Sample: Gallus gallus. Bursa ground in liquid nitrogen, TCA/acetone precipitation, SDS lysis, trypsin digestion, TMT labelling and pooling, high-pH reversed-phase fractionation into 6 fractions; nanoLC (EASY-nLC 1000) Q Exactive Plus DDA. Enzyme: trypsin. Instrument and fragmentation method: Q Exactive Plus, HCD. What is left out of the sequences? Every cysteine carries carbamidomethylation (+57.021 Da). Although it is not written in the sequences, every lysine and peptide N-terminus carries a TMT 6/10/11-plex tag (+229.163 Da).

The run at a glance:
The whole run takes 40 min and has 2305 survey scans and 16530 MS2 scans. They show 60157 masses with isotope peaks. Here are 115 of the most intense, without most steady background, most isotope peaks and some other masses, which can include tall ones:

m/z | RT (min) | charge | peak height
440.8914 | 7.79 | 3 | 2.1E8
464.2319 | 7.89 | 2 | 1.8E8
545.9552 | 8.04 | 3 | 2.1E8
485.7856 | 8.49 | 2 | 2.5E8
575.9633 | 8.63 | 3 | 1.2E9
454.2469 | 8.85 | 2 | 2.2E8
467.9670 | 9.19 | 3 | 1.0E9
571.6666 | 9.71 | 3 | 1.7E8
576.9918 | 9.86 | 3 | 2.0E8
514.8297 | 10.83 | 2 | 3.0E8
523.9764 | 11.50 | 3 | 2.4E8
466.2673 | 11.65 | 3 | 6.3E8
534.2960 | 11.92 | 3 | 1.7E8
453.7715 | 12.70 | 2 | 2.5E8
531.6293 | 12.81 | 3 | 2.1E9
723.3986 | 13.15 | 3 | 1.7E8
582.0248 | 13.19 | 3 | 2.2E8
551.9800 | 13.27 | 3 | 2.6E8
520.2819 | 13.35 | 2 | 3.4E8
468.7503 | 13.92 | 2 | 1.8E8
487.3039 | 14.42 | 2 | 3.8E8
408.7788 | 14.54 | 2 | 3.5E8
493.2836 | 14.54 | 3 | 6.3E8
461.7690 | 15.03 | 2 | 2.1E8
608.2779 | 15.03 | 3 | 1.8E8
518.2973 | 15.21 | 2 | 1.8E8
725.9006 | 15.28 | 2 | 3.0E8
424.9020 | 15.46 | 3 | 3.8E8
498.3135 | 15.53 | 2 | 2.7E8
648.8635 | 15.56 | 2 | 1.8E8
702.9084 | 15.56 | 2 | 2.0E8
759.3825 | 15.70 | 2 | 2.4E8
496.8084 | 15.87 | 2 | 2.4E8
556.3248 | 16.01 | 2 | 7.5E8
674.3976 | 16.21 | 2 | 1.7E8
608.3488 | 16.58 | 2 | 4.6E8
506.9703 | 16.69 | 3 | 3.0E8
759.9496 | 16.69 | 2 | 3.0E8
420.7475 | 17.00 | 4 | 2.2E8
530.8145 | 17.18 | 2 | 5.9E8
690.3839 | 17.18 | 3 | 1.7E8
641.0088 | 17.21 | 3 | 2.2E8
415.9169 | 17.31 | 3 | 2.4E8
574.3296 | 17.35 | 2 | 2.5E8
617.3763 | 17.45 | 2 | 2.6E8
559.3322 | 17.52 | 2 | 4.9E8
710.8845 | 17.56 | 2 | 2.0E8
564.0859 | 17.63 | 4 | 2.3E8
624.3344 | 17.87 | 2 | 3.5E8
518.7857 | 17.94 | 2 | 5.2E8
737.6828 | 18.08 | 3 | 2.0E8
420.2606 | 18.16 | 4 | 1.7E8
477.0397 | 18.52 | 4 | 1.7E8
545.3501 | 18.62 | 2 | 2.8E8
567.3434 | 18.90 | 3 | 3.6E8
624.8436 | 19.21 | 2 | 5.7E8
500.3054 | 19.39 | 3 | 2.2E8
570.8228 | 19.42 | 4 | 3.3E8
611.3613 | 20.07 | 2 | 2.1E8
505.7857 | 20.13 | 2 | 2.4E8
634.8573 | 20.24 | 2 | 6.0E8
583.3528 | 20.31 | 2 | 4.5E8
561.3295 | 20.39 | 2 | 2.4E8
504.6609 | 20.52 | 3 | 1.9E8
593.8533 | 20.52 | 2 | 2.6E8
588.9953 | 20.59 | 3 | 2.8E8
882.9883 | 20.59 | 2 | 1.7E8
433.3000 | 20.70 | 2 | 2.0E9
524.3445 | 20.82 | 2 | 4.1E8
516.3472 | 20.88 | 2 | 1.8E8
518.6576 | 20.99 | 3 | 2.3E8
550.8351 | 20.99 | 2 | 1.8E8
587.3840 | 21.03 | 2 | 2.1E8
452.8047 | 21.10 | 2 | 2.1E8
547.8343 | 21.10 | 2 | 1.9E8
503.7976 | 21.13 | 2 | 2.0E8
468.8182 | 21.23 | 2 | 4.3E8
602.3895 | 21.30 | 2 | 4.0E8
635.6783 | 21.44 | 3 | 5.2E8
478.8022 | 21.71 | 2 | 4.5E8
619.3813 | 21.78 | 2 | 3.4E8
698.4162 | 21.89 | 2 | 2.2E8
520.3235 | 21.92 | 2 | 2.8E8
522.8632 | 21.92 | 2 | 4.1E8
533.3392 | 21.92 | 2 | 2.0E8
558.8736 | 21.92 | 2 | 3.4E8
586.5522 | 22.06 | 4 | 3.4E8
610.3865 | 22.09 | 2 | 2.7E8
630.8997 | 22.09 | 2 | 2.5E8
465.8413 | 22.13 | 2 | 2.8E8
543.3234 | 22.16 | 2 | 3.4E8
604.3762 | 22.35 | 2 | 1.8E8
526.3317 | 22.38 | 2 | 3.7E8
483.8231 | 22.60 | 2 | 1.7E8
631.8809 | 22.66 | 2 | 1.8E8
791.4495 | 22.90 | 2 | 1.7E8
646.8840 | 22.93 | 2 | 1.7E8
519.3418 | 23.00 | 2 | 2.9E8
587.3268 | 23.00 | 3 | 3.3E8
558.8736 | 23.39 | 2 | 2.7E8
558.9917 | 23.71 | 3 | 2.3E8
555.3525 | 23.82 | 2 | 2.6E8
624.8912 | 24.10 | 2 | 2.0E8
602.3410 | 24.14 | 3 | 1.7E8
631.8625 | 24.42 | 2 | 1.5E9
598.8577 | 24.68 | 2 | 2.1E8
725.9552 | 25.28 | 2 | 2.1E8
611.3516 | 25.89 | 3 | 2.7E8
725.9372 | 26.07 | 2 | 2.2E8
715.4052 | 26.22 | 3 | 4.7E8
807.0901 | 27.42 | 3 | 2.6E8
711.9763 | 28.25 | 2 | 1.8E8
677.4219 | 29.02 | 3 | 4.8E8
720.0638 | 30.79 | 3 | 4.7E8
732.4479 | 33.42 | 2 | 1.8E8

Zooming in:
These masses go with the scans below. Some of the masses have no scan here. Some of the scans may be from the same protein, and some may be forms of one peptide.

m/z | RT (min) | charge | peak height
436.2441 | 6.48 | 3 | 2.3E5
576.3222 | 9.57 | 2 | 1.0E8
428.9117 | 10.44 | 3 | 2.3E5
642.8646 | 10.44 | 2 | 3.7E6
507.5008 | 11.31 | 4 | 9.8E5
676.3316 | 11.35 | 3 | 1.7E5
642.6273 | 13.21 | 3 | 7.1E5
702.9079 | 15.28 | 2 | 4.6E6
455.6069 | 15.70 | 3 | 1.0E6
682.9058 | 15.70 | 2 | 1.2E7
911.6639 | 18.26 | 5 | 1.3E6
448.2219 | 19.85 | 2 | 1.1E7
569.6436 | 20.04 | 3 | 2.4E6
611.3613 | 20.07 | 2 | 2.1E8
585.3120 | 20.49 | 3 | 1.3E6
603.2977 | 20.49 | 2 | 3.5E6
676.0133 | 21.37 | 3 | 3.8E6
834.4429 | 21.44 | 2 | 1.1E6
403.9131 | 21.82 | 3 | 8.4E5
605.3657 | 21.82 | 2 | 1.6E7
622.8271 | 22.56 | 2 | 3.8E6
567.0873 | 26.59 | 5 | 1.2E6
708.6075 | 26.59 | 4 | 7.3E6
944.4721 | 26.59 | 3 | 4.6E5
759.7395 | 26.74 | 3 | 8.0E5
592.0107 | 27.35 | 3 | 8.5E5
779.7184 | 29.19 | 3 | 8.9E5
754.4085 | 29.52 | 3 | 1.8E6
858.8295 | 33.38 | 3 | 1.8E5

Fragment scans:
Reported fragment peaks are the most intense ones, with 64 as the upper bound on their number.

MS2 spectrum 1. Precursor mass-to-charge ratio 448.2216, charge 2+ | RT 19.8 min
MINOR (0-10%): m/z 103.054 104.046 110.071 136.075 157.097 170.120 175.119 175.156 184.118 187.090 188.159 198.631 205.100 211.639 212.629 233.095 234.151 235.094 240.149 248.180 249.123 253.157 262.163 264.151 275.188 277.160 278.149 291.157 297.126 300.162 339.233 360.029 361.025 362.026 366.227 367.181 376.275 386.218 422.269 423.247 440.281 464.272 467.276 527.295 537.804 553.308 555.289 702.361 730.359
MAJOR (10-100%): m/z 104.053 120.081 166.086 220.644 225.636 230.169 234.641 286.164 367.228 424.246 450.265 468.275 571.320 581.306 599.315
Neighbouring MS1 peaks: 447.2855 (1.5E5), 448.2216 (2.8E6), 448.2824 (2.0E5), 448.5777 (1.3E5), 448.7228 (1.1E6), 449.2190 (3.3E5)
Assignments: no assignments
Putative peptide: unknown

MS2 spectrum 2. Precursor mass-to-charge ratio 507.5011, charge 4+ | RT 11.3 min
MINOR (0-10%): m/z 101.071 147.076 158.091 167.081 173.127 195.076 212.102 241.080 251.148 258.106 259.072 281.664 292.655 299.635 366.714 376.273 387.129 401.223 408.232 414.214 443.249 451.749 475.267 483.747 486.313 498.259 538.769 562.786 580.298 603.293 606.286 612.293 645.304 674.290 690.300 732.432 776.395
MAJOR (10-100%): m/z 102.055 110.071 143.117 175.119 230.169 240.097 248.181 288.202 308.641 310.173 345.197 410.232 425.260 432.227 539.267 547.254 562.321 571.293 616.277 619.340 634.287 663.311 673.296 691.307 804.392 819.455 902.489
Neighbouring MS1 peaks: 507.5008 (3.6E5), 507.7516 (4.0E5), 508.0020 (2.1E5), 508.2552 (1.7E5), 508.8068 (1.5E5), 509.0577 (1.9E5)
Assignments:
y1 175.119
y2 288.202
y3 425.260
y4 562.321
y4^2 281.664
y5 619.340
y5^2 310.173
y6 732.432
y6^2 366.714
y7 819.455
y7^2 410.232
y8^2 483.747
y10^2 612.293
b1 345.197
b2 432.227
b3 547.254
b4 634.287
b5 691.307
b6 804.392
y1-17 158.091
y3-17 408.232
y7-18^2 401.223
y8-64 902.489
y8-64^2 451.749
y9-18^2 538.769
y9-17^2 539.267
y10-64^2 580.298
y10-18^2 603.293
b2-18 414.214
b4-18 616.277
b5-18 673.296
a5 663.311
a6 776.395
int. EQ-18 240.097
int. HI 251.148
int. EQ 258.106
Q immonium 101.071
E immonium 102.055
H immonium 110.071
intact tag 230.169
Putative peptide: DSDSGLEQM[Oxidation]SIGHHIR
Estimated confidence: almost certain
Other contenders: -
Protein: Myeloid leukemia factor 2 (MLF2, A0A8V0ZR43)

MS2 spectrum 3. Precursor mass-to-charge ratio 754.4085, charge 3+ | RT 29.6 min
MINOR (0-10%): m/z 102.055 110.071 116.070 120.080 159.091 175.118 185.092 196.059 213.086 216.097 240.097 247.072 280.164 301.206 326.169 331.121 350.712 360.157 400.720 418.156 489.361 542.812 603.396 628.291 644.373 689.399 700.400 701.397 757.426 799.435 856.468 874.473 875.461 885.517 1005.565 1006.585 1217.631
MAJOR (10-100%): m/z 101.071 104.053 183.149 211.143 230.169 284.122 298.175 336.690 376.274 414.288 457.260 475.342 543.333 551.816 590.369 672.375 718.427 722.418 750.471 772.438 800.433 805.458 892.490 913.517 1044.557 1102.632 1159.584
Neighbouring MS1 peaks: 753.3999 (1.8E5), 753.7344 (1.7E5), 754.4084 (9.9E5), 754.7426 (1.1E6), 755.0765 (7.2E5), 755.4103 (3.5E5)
Assignments:
y1 376.274
y2 475.342
y3 590.369
y4 718.427
y5 805.458
y6 892.490
y7 1005.565
y8 1102.632
y8^2 551.816
b1 301.206
b2 414.288
b3 543.333
b4 672.375
b5 800.433
b6 913.517
b7 1044.557
b8 1159.584
y4-17 701.397
y4-18^2 350.712
y6-18 874.473
y6-17 875.461
y8-18^2 542.812
a5 772.438
a6 885.517
int. PL-28 183.149
int. DP-28 185.092
int. PL 211.143
int. DP 213.086
int. SQ 216.097
int. MD 247.072
int. PLS-18 280.164
int. PLS 298.175
int. DPL 326.169
int. SQD 331.121
int. LMD 360.157
int. SSQD 418.156
int. PLSSQD 628.291
Q immonium 101.071
E immonium 102.055
M immonium 104.053
intact tag 230.169
Putative peptide: ALEEQLMDPLSSQDVK
Estimated confidence: almost certain
Other contenders: -
Protein: Nucleolar protein 6 (NOL6, A0A8V0Y6V2)

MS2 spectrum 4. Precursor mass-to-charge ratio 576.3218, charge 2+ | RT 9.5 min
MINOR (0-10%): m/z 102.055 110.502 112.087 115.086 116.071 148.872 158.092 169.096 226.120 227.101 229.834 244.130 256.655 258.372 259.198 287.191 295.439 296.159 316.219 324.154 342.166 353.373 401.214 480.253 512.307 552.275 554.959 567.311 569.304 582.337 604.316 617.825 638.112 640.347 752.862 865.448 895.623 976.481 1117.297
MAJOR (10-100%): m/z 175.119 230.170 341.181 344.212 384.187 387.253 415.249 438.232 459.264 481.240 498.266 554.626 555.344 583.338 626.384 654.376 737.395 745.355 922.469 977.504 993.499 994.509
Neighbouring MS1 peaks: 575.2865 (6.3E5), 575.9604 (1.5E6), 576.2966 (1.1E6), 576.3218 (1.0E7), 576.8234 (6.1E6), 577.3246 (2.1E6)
Assignments:
y1 175.119
y3 401.214
y4 498.266
y5 569.304
y6 640.347
y7 737.395
y9 865.448
b1 287.191
b2 344.212
b3 415.249
b4 512.307
b5 583.338
b6 654.376
y1-17 158.092
y3-17 384.187
y4-18 480.253
y4-17 481.240
y5-17 552.275
a1 259.198
a2 316.219
a3 387.253
a5 555.344
a6 626.384
parent-18^2 567.311
int. AP 169.096
int. GAP 226.120
int. PE 227.101
int. PPE 324.154
E immonium 102.055
R-17 immonium 112.087
intact tag 230.170
Putative peptide: GGAPAAPPER
Estimated confidence: almost certain
Other contenders: -
Protein: Far upstream element-binding protein 2 (KHSRP, Q8UVD9)

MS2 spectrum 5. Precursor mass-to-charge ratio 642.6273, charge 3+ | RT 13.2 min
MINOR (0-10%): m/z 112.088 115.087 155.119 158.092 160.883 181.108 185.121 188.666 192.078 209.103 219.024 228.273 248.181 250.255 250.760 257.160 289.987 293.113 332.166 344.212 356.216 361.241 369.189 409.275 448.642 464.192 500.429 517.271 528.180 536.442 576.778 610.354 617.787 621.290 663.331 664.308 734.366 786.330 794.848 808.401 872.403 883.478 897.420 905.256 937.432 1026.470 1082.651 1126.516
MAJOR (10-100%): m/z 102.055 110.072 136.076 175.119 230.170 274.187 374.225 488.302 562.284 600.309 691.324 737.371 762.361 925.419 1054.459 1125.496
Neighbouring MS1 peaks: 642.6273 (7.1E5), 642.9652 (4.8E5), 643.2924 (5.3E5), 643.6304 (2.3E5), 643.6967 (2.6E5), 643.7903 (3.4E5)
Assignments:
y1 175.119
y2 274.187
y4 517.271
y5 664.308
y7 872.403
b1 344.212
b2 562.284
b3 691.324
b4 762.361
b5 925.419
b6 1054.459
b7 1125.496
y1-17 158.092
y2-17 257.160
y5-64 600.309
y6-64 737.371
y7-64 808.401
a3 663.331
a4 734.366
a6 1026.470
parent-64^3 621.290
int. AH-28 181.108
int. AH 209.103
int. YE 293.113
E immonium 102.055
H immonium 110.072
R-17 immonium 112.088
Y immonium 136.076
intact tag 230.170
Putative peptide: NW[Dioxidation]EAYEAHM[Oxidation]QDVR
Estimated confidence: highly likely
Other contenders: -
Protein: Selenocysteine lyase (SCLY, A0A8V1A7S2)

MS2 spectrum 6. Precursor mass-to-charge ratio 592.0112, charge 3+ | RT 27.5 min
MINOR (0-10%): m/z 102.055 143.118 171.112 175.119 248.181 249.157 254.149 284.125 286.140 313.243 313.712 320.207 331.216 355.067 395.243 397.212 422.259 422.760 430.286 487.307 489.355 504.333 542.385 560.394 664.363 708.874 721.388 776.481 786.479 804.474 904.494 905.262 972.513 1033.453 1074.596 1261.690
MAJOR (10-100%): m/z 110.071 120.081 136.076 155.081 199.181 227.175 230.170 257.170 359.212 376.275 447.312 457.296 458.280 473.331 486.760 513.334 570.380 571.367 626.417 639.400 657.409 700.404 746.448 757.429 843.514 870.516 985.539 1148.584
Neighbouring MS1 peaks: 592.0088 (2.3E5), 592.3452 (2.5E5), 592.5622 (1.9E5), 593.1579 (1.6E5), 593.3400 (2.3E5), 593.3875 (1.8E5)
Assignments:
y1 376.275
y2 513.334
y2^2 257.170
y3 626.417
y3^2 313.712
y4^2 395.243
b1 359.212
b2 458.280
b3 571.367
b4 700.404
b5 757.429
b6 870.516
b7 985.539
b9 1261.690
a1 331.216
a2 430.286
int. GL-28 143.118
int. GL 171.112
int. GLD 286.140
E immonium 102.055
H immonium 110.071
Y immonium 136.076
intact tag 230.170
Putative peptide: EVLEGLDYLHK
Estimated confidence: almost certain
Other contenders: -
Protein: Serine/threonine-protein kinase OSR1 (OXSR1, A0A3Q2U9U9)

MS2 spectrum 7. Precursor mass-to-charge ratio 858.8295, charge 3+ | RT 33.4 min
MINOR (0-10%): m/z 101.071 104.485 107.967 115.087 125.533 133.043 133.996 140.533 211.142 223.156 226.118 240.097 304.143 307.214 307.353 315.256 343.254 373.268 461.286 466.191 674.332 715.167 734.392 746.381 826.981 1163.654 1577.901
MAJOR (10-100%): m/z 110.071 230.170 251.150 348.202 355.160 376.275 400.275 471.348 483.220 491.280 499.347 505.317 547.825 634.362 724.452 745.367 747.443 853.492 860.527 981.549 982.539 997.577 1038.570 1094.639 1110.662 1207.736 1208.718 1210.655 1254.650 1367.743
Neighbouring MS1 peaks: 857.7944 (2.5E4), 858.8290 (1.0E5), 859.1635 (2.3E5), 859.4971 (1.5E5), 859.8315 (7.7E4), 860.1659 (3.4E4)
Assignments:
y1 376.275
y2 505.317
y3 634.362
y4 747.443
y5 860.527
y6 997.577
y7 1110.662
y8 1207.736
y15^2 1038.570
b1 343.254
b2 400.275
b3 499.347
b5 724.452
b6 853.492
b7 981.549
b8 1094.639
b9 1254.650
b10 1367.743
b12 1577.901
a1 315.256
a3 471.348
int. LP 211.142
int. LH-28 223.156
int. PQ 226.118
int. LH 251.150
int. PLH 348.202
int. PQE 355.160
int. LPLH 461.286
int. PQEQ 483.220
Q immonium 101.071
H immonium 110.071
C(cam) immonium 133.043
intact tag 230.170
Putative peptide: IGVPQEQLCLPLHILEEK
Estimated confidence: almost certain
Other contenders: -
Protein: Leucine rich repeats and calponin homology domain containing 3 (LRCH3, A0A8V0YTJ0)

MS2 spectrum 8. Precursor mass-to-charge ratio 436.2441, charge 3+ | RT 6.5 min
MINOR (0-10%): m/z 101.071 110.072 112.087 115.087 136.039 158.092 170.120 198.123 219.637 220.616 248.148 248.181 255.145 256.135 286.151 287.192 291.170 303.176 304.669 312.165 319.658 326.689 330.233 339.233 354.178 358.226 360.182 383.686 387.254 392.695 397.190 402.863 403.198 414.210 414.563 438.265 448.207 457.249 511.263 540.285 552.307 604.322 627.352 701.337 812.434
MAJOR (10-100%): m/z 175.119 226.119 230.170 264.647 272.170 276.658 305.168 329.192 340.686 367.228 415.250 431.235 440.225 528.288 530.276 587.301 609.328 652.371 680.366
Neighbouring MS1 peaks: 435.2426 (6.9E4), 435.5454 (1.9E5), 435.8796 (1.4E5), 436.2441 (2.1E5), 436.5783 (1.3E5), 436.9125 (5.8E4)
Assignments:
y1 175.119
y2 303.176
y3 431.235
y4 528.288
y4^2 264.647
y5 627.352
y8 812.434
b1 367.228
b2 438.265
b2^2 219.637
b3^2 248.148
b4 552.307
b4^2 276.658
b5 609.328
b5^2 305.168
b6 680.366
b6^2 340.686
y1-17 158.092
y2-17 286.151
y3-17 414.210
y4-17 511.263
y4-17^2 256.135
a1 339.233
a6 652.371
int. PQ-28 198.123
int. PQ 226.119
int. PQQ 354.178
Q immonium 101.071
H immonium 110.072
R-17 immonium 112.087
intact tag 230.170
Putative peptide: HAGGGAVPQQR
Estimated confidence: almost certain
Other contenders: -
Protein: Insulin receptor substrate 4 (IRS4, A0A8V0YL35)

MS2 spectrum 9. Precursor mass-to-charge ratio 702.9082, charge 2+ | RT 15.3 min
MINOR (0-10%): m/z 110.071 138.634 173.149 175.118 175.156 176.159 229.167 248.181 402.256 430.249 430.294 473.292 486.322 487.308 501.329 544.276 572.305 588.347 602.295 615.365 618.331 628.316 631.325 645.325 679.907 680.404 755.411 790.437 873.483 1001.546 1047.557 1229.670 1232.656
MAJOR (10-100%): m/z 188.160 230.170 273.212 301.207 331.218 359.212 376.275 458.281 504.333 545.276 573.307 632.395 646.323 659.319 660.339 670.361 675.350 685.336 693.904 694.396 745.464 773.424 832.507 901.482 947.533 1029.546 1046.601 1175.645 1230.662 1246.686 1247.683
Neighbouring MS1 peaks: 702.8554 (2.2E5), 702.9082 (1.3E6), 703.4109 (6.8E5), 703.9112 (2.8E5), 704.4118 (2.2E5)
Assignments:
y1 376.275
y2 504.333
y3 632.395
y5 832.507
y6 947.533
y7 1046.601
b1 359.212
b2 458.281
b3 573.307
b4 660.339
b5 773.424
b6 901.482
b7 1029.546
y2-18 486.322
y2-17 487.308
y3-17 615.365
b5-18 755.411
a1 331.218
a6 873.483
a7 1001.546
parent-18^2 693.904
parent-17^2 694.396
intact tag 230.170
Putative peptide: EVDSLQQK
Estimated confidence: almost certain
Other contenders: -
Protein: Chloride channel CLIC-like protein 1 (CLCC1, F1P073)

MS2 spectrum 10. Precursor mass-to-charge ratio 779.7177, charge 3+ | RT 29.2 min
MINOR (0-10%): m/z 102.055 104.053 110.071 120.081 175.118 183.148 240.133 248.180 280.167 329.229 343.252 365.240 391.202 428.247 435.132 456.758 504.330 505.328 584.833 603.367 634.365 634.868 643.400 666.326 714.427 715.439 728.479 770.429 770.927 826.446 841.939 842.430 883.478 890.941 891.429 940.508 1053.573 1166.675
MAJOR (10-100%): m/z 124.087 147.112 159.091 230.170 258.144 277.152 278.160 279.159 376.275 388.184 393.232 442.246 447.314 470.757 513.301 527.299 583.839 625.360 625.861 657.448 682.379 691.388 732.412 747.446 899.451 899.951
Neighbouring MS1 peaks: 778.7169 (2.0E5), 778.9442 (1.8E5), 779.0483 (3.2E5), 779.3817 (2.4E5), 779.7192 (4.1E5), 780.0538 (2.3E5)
Assignments: no assignments
Putative peptide: none found

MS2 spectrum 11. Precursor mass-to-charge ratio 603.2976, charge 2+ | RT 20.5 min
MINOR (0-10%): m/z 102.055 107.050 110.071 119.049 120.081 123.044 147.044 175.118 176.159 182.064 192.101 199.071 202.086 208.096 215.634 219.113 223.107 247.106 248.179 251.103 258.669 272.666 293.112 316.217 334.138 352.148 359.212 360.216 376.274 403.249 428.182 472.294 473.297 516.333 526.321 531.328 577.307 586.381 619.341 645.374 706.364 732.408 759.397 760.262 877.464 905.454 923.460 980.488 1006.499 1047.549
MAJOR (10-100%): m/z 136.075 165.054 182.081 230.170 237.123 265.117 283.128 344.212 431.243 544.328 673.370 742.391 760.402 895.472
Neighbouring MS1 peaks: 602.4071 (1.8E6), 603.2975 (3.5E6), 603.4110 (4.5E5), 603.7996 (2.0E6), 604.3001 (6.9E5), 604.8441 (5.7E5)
Assignments:
y1 182.081
y2 283.128
b1 344.212
b2 431.243
b3 544.328
b4 673.370
b5 760.402
b6 923.460
y2-18 265.117
y3-18 428.182
b3-18 526.321
b5-18 742.391
b6-18 905.454
b7-18 1006.499
a1 316.217
a2 403.249
a3 516.333
a4 645.374
a5 732.408
a6 895.472
int. SY-28 223.107
int. SY 251.103
int. SYT-18 334.138
int. SYT 352.148
E immonium 102.055
Y immonium 136.075
intact tag 230.170
Putative peptide: NSLESYTY
Estimated confidence: almost certain
Other contenders: -
Protein: Heat shock 70 kDa protein (P08106)

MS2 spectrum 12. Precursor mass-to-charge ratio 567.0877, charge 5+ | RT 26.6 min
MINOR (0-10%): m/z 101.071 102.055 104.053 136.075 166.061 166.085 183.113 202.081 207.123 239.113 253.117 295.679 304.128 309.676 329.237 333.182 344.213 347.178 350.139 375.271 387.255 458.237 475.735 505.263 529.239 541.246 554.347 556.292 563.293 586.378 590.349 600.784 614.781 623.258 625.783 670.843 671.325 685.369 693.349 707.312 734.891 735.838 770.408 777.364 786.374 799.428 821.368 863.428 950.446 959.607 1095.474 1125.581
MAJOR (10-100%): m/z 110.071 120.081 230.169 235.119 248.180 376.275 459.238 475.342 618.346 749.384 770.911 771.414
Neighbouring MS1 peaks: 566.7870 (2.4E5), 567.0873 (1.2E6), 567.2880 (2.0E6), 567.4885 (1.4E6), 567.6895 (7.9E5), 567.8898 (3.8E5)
Assignments:
y1 376.275
y2 475.342
b1 344.213
b2 459.238
b3 556.292
b4 693.349
b4^2 347.178
b7^2 541.246
b8^2 614.781
b9^2 671.325
b10^2 735.838
b11^2 786.374
y3-17 586.378
b11-18^2 777.364
int. PH-28 207.123
int. PH 235.119
int. TH 239.113
int. HYLD 529.239
int. PHLCD 623.258
Q immonium 101.071
E immonium 102.055
H immonium 110.071
F immonium 120.081
Y immonium 136.075
intact tag 230.169
Putative peptide: NDPHLCDFIETHYLDEQVK
Estimated confidence: almost certain
Other contenders: -
Protein: Ferritin heavy chain (FTH, P08267)

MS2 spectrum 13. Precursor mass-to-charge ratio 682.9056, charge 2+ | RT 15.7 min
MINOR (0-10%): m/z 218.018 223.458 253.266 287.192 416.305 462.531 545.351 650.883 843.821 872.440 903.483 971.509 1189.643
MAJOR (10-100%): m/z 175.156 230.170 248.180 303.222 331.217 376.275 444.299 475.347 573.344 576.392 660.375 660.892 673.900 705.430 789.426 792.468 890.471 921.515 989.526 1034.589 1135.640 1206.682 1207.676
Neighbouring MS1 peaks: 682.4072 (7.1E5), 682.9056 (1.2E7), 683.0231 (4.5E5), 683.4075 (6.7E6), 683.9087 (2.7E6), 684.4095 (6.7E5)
Assignments:
y1 376.275
y2 475.347
y3 576.392
y4 705.430
y5 792.468
y6 921.515
y7 1034.589
b1 331.217
b2 444.299
b3 573.344
b4 660.375
b5 789.426
b6 890.471
b7 989.526
y6-18 903.483
b6-18 872.440
b7-18 971.509
a1 303.222
a2 416.305
a3 545.351
parent-18^2 673.900
intact tag 230.170
Putative peptide: TIESETVK
Estimated confidence: almost certain
Other contenders: -
Protein: Mitochondrial import inner membrane translocase subunit TIM44 (TIMM44, F1NU71)

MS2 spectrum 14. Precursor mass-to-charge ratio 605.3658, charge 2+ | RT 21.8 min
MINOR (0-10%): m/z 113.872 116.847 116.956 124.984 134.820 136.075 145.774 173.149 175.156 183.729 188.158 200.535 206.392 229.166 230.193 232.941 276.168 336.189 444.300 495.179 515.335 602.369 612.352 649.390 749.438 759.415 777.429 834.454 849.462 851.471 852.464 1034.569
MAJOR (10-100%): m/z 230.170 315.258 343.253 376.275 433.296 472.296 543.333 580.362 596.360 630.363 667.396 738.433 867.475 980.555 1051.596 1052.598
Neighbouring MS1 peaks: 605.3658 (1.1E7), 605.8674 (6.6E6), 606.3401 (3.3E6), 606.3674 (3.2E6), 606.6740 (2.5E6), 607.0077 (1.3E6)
Assignments:
y1 376.275
y2 433.296
y3 580.362
y4 667.396
y5 738.433
y6 867.475
b1 343.253
b2 472.296
b3 543.333
b4 630.363
b5 777.429
b6 834.454
y4-18 649.390
y6-18 849.462
b4-18 612.352
b5-18 759.415
a1 315.258
a2 444.300
a3 515.335
a4 602.369
a5 749.438
parent-18^2 596.360
intact tag 230.170
Putative peptide: LEASFGK
Estimated confidence: almost certain
Other contenders: -
Protein: Selenocysteine lyase (SCLY, A0A8V1A7S2)

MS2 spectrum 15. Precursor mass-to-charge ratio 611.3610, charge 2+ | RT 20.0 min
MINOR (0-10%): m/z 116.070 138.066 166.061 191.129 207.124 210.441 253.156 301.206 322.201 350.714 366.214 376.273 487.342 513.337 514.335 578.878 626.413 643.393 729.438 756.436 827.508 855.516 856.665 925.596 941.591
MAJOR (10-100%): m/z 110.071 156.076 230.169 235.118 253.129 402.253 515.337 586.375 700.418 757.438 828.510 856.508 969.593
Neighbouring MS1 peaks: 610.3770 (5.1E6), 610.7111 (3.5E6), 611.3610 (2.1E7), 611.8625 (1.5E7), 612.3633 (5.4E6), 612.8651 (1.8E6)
Assignments: no assignments
Putative peptide: unknown

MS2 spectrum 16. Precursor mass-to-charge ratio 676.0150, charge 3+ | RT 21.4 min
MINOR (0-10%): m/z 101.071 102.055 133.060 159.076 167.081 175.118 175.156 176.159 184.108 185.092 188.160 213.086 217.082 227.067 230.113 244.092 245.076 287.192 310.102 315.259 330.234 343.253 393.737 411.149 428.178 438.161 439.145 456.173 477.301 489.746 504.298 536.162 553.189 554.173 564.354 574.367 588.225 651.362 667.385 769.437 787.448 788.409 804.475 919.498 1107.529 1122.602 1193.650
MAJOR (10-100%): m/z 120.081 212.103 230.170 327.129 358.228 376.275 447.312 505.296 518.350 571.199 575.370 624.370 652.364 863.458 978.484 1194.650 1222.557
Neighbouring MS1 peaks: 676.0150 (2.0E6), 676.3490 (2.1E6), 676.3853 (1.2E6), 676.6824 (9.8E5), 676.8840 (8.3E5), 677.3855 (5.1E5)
Assignments:
y1 376.275
y2 447.312
y3 518.350
y4 575.370
y6 804.475
y7 919.498
b1 358.228
b2 505.296
b3 652.364
b5 863.458
b6 978.484
b7 1107.529
b8 1222.557
y6-17 787.448
y6-18^2 393.737
a1 330.234
a2 477.301
a3 624.370
int. TG 159.076
int. PN-28 184.108
int. PN 212.103
int. DE-28 217.082
int. DE-18 227.067
int. QT 230.113
int. DQ 244.092
int. DE 245.076
int. PND 327.129
int. PNDE 456.173
int. PNDED 571.199
Q immonium 101.071
E immonium 102.055
F immonium 120.081
intact tag 230.170
Putative peptide: QFFPNDEDQTGAAK
Estimated confidence: almost certain
Other contenders: -
Protein: Prolyl 4-hydroxylase subunit alpha-1 (P4HA1, A0A8V0ZHL9)

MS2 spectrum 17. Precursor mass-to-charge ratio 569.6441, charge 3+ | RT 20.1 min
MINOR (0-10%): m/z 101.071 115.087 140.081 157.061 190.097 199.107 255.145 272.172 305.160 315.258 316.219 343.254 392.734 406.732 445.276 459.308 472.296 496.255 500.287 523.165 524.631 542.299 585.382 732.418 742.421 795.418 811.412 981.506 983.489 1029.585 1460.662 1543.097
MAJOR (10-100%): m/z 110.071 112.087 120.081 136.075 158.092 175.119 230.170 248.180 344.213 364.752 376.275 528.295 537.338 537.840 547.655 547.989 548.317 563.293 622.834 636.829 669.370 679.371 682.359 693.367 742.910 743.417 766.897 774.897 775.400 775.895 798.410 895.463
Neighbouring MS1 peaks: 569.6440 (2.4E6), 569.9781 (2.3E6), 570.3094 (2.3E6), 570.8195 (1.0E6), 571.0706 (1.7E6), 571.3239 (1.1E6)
Assignments:
y1 175.119
y5 669.370
y6 798.410
y7 895.463
y11^2 682.359
b1 344.213
b3 528.295
b5^2 406.732
b8^2 563.293
b9^2 636.829
b10^2 693.367
b11^2 766.897
y1-17 158.092
y2-17 305.160
b5-17 795.418
a1 316.219
Q immonium 101.071
R-17 immonium 112.087
F immonium 120.081
intact tag 230.170
Putative peptide: NPSQRPESFLFR
Estimated confidence: almost certain
Other contenders: -
Protein: Leucine rich repeats and calponin homology domain containing 3 (LRCH3, A0A8V0YTJ0)

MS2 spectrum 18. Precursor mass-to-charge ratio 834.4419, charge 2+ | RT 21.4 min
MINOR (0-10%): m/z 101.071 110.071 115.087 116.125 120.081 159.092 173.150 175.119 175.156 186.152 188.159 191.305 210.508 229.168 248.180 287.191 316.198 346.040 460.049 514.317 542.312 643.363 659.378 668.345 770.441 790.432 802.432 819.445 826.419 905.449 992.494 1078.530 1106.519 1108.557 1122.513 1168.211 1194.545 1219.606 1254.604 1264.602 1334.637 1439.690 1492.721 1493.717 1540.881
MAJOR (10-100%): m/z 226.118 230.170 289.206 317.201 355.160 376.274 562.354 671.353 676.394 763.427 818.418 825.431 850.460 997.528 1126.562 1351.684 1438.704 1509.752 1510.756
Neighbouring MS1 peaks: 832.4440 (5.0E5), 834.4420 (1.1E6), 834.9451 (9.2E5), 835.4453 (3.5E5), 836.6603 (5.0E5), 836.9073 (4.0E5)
Assignments:
y1 376.274
y2 562.354
y3 676.394
y4 763.427
y5 850.460
y6 997.528
y7 1126.562
y9 1351.684
b1 317.201
b3 542.312
b4 671.353
b5 818.418
b6 905.449
b7 992.494
b8 1106.519
y7-18 1108.557
a1 289.206
a3 514.317
a4 643.363
a5 790.432
a8 1078.530
parent-18^2 825.431
int. PQ 226.118
int. PQE 355.160
Q immonium 101.071
F immonium 120.081
W immonium 159.092
intact tag 230.170
Putative peptide: SPQEFSSNWK
Estimated confidence: almost certain
Other contenders: -
Protein: RNA exonuclease 4 (REXO4, A0A8V1AHV0)

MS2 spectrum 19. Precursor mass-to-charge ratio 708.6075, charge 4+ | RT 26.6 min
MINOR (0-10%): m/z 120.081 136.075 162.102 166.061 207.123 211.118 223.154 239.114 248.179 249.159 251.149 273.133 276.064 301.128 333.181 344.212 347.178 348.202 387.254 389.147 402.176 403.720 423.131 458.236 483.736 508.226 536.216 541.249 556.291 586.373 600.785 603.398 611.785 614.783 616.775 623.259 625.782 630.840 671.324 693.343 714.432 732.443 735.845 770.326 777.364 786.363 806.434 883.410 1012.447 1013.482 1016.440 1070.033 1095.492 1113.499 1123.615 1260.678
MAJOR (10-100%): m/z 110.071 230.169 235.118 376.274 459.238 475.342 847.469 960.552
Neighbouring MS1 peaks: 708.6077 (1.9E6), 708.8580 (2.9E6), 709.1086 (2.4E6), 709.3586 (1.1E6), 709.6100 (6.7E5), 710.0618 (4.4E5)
Same neutral mass as scan 12, in a different charge state and at about the same time. The peaks in common include that scan's b4^2, b7^2, b8^2, b9^2, b10^2, b11^2, y1 and y2.
Assignments:
y1 376.274
y2 475.342
y3 603.398
y4 732.443
y5 847.469
y6 960.552
y7 1123.615
y8 1260.678
y8^2 630.840
y14^2 1013.482
y15^2 1070.033
b1 344.212
b2 459.238
b3 556.291
b4 693.343
b4^2 347.178
b5 806.434
b5^2 403.720
b6^2 483.736
b7^2 541.249
b8^2 614.783
b9^2 671.324
b10^2 735.845
b11^2 786.363
y3-17 586.373
y4-18 714.432
b11-18^2 777.364
int. PH-28 207.123
int. TH-28 211.118
int. HL-28 223.154
int. PH 235.118
int. TH 239.114
int. HL 251.149
int. HY-28 273.133
int. CD 276.064
int. HY 301.128
int. PHL 348.202
int. LCD 389.147
int. THY 402.176
int. CDF 423.131
int. LCDF 536.216
int. PHLCD 623.259
int. PHLCDF 770.326
H immonium 110.071
F immonium 120.081
Y immonium 136.075
intact tag 230.169
Putative peptide: NDPHLCDFIETHYLDEQVK
Estimated confidence: almost certain
Other contenders: -
Protein: Ferritin heavy chain (FTH, P08267)

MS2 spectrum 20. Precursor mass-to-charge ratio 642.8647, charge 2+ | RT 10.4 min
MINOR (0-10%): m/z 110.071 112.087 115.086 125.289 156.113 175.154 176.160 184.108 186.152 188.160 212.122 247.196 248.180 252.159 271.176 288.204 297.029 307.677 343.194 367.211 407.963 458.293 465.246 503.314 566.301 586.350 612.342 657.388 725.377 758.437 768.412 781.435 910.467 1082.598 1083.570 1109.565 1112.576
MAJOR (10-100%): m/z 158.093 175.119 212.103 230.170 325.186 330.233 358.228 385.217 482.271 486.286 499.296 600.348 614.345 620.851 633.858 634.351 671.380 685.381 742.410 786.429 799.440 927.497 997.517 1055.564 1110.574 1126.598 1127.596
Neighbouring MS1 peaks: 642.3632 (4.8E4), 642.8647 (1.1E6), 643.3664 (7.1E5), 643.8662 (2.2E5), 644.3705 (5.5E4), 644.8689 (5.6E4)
Assignments:
y1 175.119
y2 288.204
y4 499.296
y5 600.348
y6 671.380
y7 799.440
y8 927.497
b1 358.228
b2 486.286
b3 614.345
b4 685.381
b5 786.429
b7 997.517
y1-17 158.093
y2-17 271.176
y3-17 385.217
y4-17 482.271
y7-18 781.435
y8-17 910.467
b5-18 768.412
a1 330.233
a2 458.293
a3 586.350
a4 657.388
a5 758.437
parent-18^2 633.858
parent-17^2 634.351
int. PN-28 184.108
int. PN 212.103
int. PNL 325.186
R-17 immonium 112.087
intact tag 230.170
Putative peptide: QQQATPNLR
Estimated confidence: almost certain
Other contenders: -
Protein: BMS1, ribosome biogenesis factor (BMS1, A0A8V0YGR9)

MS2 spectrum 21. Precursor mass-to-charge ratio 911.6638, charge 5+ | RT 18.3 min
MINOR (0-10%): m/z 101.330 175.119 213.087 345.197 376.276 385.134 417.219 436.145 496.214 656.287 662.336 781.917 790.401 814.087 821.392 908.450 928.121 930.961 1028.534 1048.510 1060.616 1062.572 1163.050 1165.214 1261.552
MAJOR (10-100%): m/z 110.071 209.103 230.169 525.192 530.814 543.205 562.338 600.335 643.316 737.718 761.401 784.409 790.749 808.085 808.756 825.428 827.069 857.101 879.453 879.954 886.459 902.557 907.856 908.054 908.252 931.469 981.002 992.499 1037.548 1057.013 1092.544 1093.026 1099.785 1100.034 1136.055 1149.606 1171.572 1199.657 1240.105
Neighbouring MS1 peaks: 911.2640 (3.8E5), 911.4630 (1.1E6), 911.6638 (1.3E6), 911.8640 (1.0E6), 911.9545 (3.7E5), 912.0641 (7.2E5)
Assignments:
y1 175.119
y4 417.219
y6 643.316
y9 1199.657
y9^2 600.335
y14^2 886.459
y16^2 992.499
y17^2 1057.013
y18^2 1092.544
y19^2 1136.055
y20^2 1171.572
y21^2 1240.105
y21^3 827.069
b1 345.197
b5 1060.616
b5^2 530.814
b11^2 781.917
b12^2 825.428
b14^2 931.469
b15^2 981.002
b16^2 1037.548
b17^3 737.718
b18^3 761.401
b19^3 790.401
b20^3 814.087
b21^3 857.101
y17-17^2 1048.510
y20-17^2 1163.050
b16-18^2 1028.534
parent-17^5 907.856
int. HA 209.103
int. PD 213.087
H immonium 110.071
intact tag 230.169
parent-17^5 M+1 908.054
parent-17^5 M+2 908.252
parent-17^5 M+3 908.450
Putative peptide: DVQMKPGSSSSSPDVLHASAEPDTQVEDAQKPEAGNR as its M+2 isotope
Estimated confidence: highly likely
Other contenders: -
Protein: Chloride channel CLIC-like protein 1 (CLCC1, F1P073)

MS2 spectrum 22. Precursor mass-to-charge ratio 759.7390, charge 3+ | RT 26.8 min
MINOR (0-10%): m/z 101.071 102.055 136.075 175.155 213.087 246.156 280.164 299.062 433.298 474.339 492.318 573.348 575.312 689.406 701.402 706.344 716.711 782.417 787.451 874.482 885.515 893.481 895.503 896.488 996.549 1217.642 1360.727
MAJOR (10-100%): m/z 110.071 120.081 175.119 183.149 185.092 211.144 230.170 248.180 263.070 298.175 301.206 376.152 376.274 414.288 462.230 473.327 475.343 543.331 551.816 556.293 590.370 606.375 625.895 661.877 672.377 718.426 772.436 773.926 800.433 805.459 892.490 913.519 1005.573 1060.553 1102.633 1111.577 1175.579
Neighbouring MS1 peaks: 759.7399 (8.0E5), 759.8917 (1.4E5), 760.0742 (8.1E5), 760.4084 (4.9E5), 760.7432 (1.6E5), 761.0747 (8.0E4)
Compared with scan 3, this peptide measures about 15.99 Da heavier. Shared peaks include scan 3's y2, y3, y4, y5, y6, y7, y8 and y8^2. Shifted by that mass: that scan's b7 to 1060.553, b8 to 1175.579.
Assignments:
y1 376.274
y2 475.343
y3 590.370
y4 718.426
y5 805.459
y6 892.490
y7 1005.573
y8 1102.633
y8^2 551.816
y9 1217.642
b1 301.206
b2 414.288
b3 543.331
b4 672.377
b5 800.433
b6 913.519
b7 1060.553
b8 1175.579
y3-17 573.348
y4-17 701.402
y5-18 787.451
y6-18 874.482
b5-18 782.417
b6-18 895.503
b6-17 896.488
b7-64 996.549
b8-64 1111.577
a5 772.436
a6 885.515
int. PL-28 183.149
int. DP-28 185.092
int. PL 211.144
int. DP 213.087
int. M[Oxidation]D 263.070
int. PLS-18 280.164
int. PLS 298.175
int. LM[Oxidation]D 376.152
Q immonium 101.071
E immonium 102.055
intact tag 230.170
Putative peptide: ALEEQLM[Oxidation]DPLSSQDVK
Estimated confidence: almost certain
Other contenders: -
Protein: Nucleolar protein 6 (NOL6, A0A8V0Y6V2)

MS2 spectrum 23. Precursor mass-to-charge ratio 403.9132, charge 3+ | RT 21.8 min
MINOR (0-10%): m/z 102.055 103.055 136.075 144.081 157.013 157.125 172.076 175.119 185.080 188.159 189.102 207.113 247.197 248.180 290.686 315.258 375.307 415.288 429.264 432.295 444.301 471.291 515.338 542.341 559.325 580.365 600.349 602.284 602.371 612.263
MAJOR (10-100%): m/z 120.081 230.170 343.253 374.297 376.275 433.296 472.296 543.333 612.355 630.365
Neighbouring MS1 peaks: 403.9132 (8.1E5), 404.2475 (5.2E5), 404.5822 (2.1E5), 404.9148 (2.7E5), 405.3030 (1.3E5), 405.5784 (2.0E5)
Same neutral mass as scan 14, at another charge and at about the same time. Recurring here: that scan's b1, b2, b3, b4, y1, y2 and y3.
Assignments:
y1 376.275
y2 433.296
y3 580.365
y3^2 290.686
b1 343.253
b2 472.296
b3 543.333
b4 630.365
y2-18 415.288
b4-18 612.355
a1 315.258
a2 444.301
a3 515.338
a4 602.371
E immonium 102.055
F immonium 120.081
intact tag 230.170
Putative peptide: LEASFGK
Estimated confidence: almost certain
Other contenders: -
Protein: Selenocysteine lyase (SCLY, A0A8V1A7S2)

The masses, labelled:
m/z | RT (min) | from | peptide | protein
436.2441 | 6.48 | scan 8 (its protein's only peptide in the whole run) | HAGGGAVPQQR | IRS4 (rests on one peptide)
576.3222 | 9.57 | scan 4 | GGAPAAPPER | KHSRP
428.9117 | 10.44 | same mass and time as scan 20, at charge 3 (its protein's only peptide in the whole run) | QQQATPNLR | BMS1 (rests on one peptide)
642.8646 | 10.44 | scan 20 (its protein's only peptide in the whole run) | QQQATPNLR | BMS1 (rests on one peptide)
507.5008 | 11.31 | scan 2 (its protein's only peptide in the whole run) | DSDSGLEQM[Oxidation]SIGHHIR | MLF2 (rests on one peptide)
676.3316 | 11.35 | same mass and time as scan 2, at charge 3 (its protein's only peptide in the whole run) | DSDSGLEQM[Oxidation]SIGHHIR | MLF2 (rests on one peptide)
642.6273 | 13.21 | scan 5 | NW[Dioxidation]EAYEAHM[Oxidation]QDVR | SCLY
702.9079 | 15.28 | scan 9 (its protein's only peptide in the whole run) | EVDSLQQK | CLCC1 (rests on one peptide)
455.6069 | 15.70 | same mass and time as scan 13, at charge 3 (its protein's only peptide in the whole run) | TIESETVK | TIMM44 (rests on one peptide)
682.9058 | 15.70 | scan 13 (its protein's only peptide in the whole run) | TIESETVK | TIMM44 (rests on one peptide)
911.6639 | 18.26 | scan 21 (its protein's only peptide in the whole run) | DVQMKPGSSSSSPDVLHASAEPDTQVEDAQKPEAGNR as its M+2 isotope | CLCC1 (rests on one peptide)
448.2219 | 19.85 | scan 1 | unknown | -
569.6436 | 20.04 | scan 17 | NPSQRPESFLFR | LRCH3
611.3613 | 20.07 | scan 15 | unknown | -
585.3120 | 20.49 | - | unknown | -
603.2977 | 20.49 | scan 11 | NSLESYTY | Heat shock 70 kDa protein (P08106)
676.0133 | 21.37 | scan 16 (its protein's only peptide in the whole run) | QFFPNDEDQTGAAK | P4HA1 (rests on one peptide)
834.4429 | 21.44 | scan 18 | SPQEFSSNWK | REXO4
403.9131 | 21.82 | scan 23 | LEASFGK | SCLY
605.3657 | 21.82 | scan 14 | LEASFGK | SCLY
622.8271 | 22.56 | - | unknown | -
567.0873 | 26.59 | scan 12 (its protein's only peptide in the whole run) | NDPHLCDFIETHYLDEQVK | FTH (rests on one peptide)
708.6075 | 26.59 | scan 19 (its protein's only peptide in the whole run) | NDPHLCDFIETHYLDEQVK | FTH (rests on one peptide)
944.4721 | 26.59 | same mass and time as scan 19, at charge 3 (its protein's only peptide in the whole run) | NDPHLCDFIETHYLDEQVK | FTH (rests on one peptide)
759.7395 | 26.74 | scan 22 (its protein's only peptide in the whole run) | ALEEQLM[Oxidation]DPLSSQDVK | NOL6 (rests on one peptide)
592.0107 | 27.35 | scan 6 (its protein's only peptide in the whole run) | EVLEGLDYLHK | OXSR1 (rests on one peptide)
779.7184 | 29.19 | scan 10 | unknown | -
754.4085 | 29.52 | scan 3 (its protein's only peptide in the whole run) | ALEEQLMDPLSSQDVK | NOL6 (rests on one peptide)
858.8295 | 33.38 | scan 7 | IGVPQEQLCLPLHILEEK | LRCH3

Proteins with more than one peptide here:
- Scans 5, 14 and 23: 2 peptides of Selenocysteine lyase (SCLY, A0A8V1A7S2). These scans cover residues 319-331 and 338-344 of its 451 residues.
- Scans 7 and 17: 2 peptides of Leucine rich repeats and calponin homology domain containing 3 (LRCH3, A0A8V0YTJ0). These scans cover residues 169-180 and 297-314 of its 343 residues.
- Scans 9 and 21: 2 peptides of Chloride channel CLIC-like protein 1 (CLCC1, F1P073). These scans cover residues 67-74 and 407-443 of its 514 residues.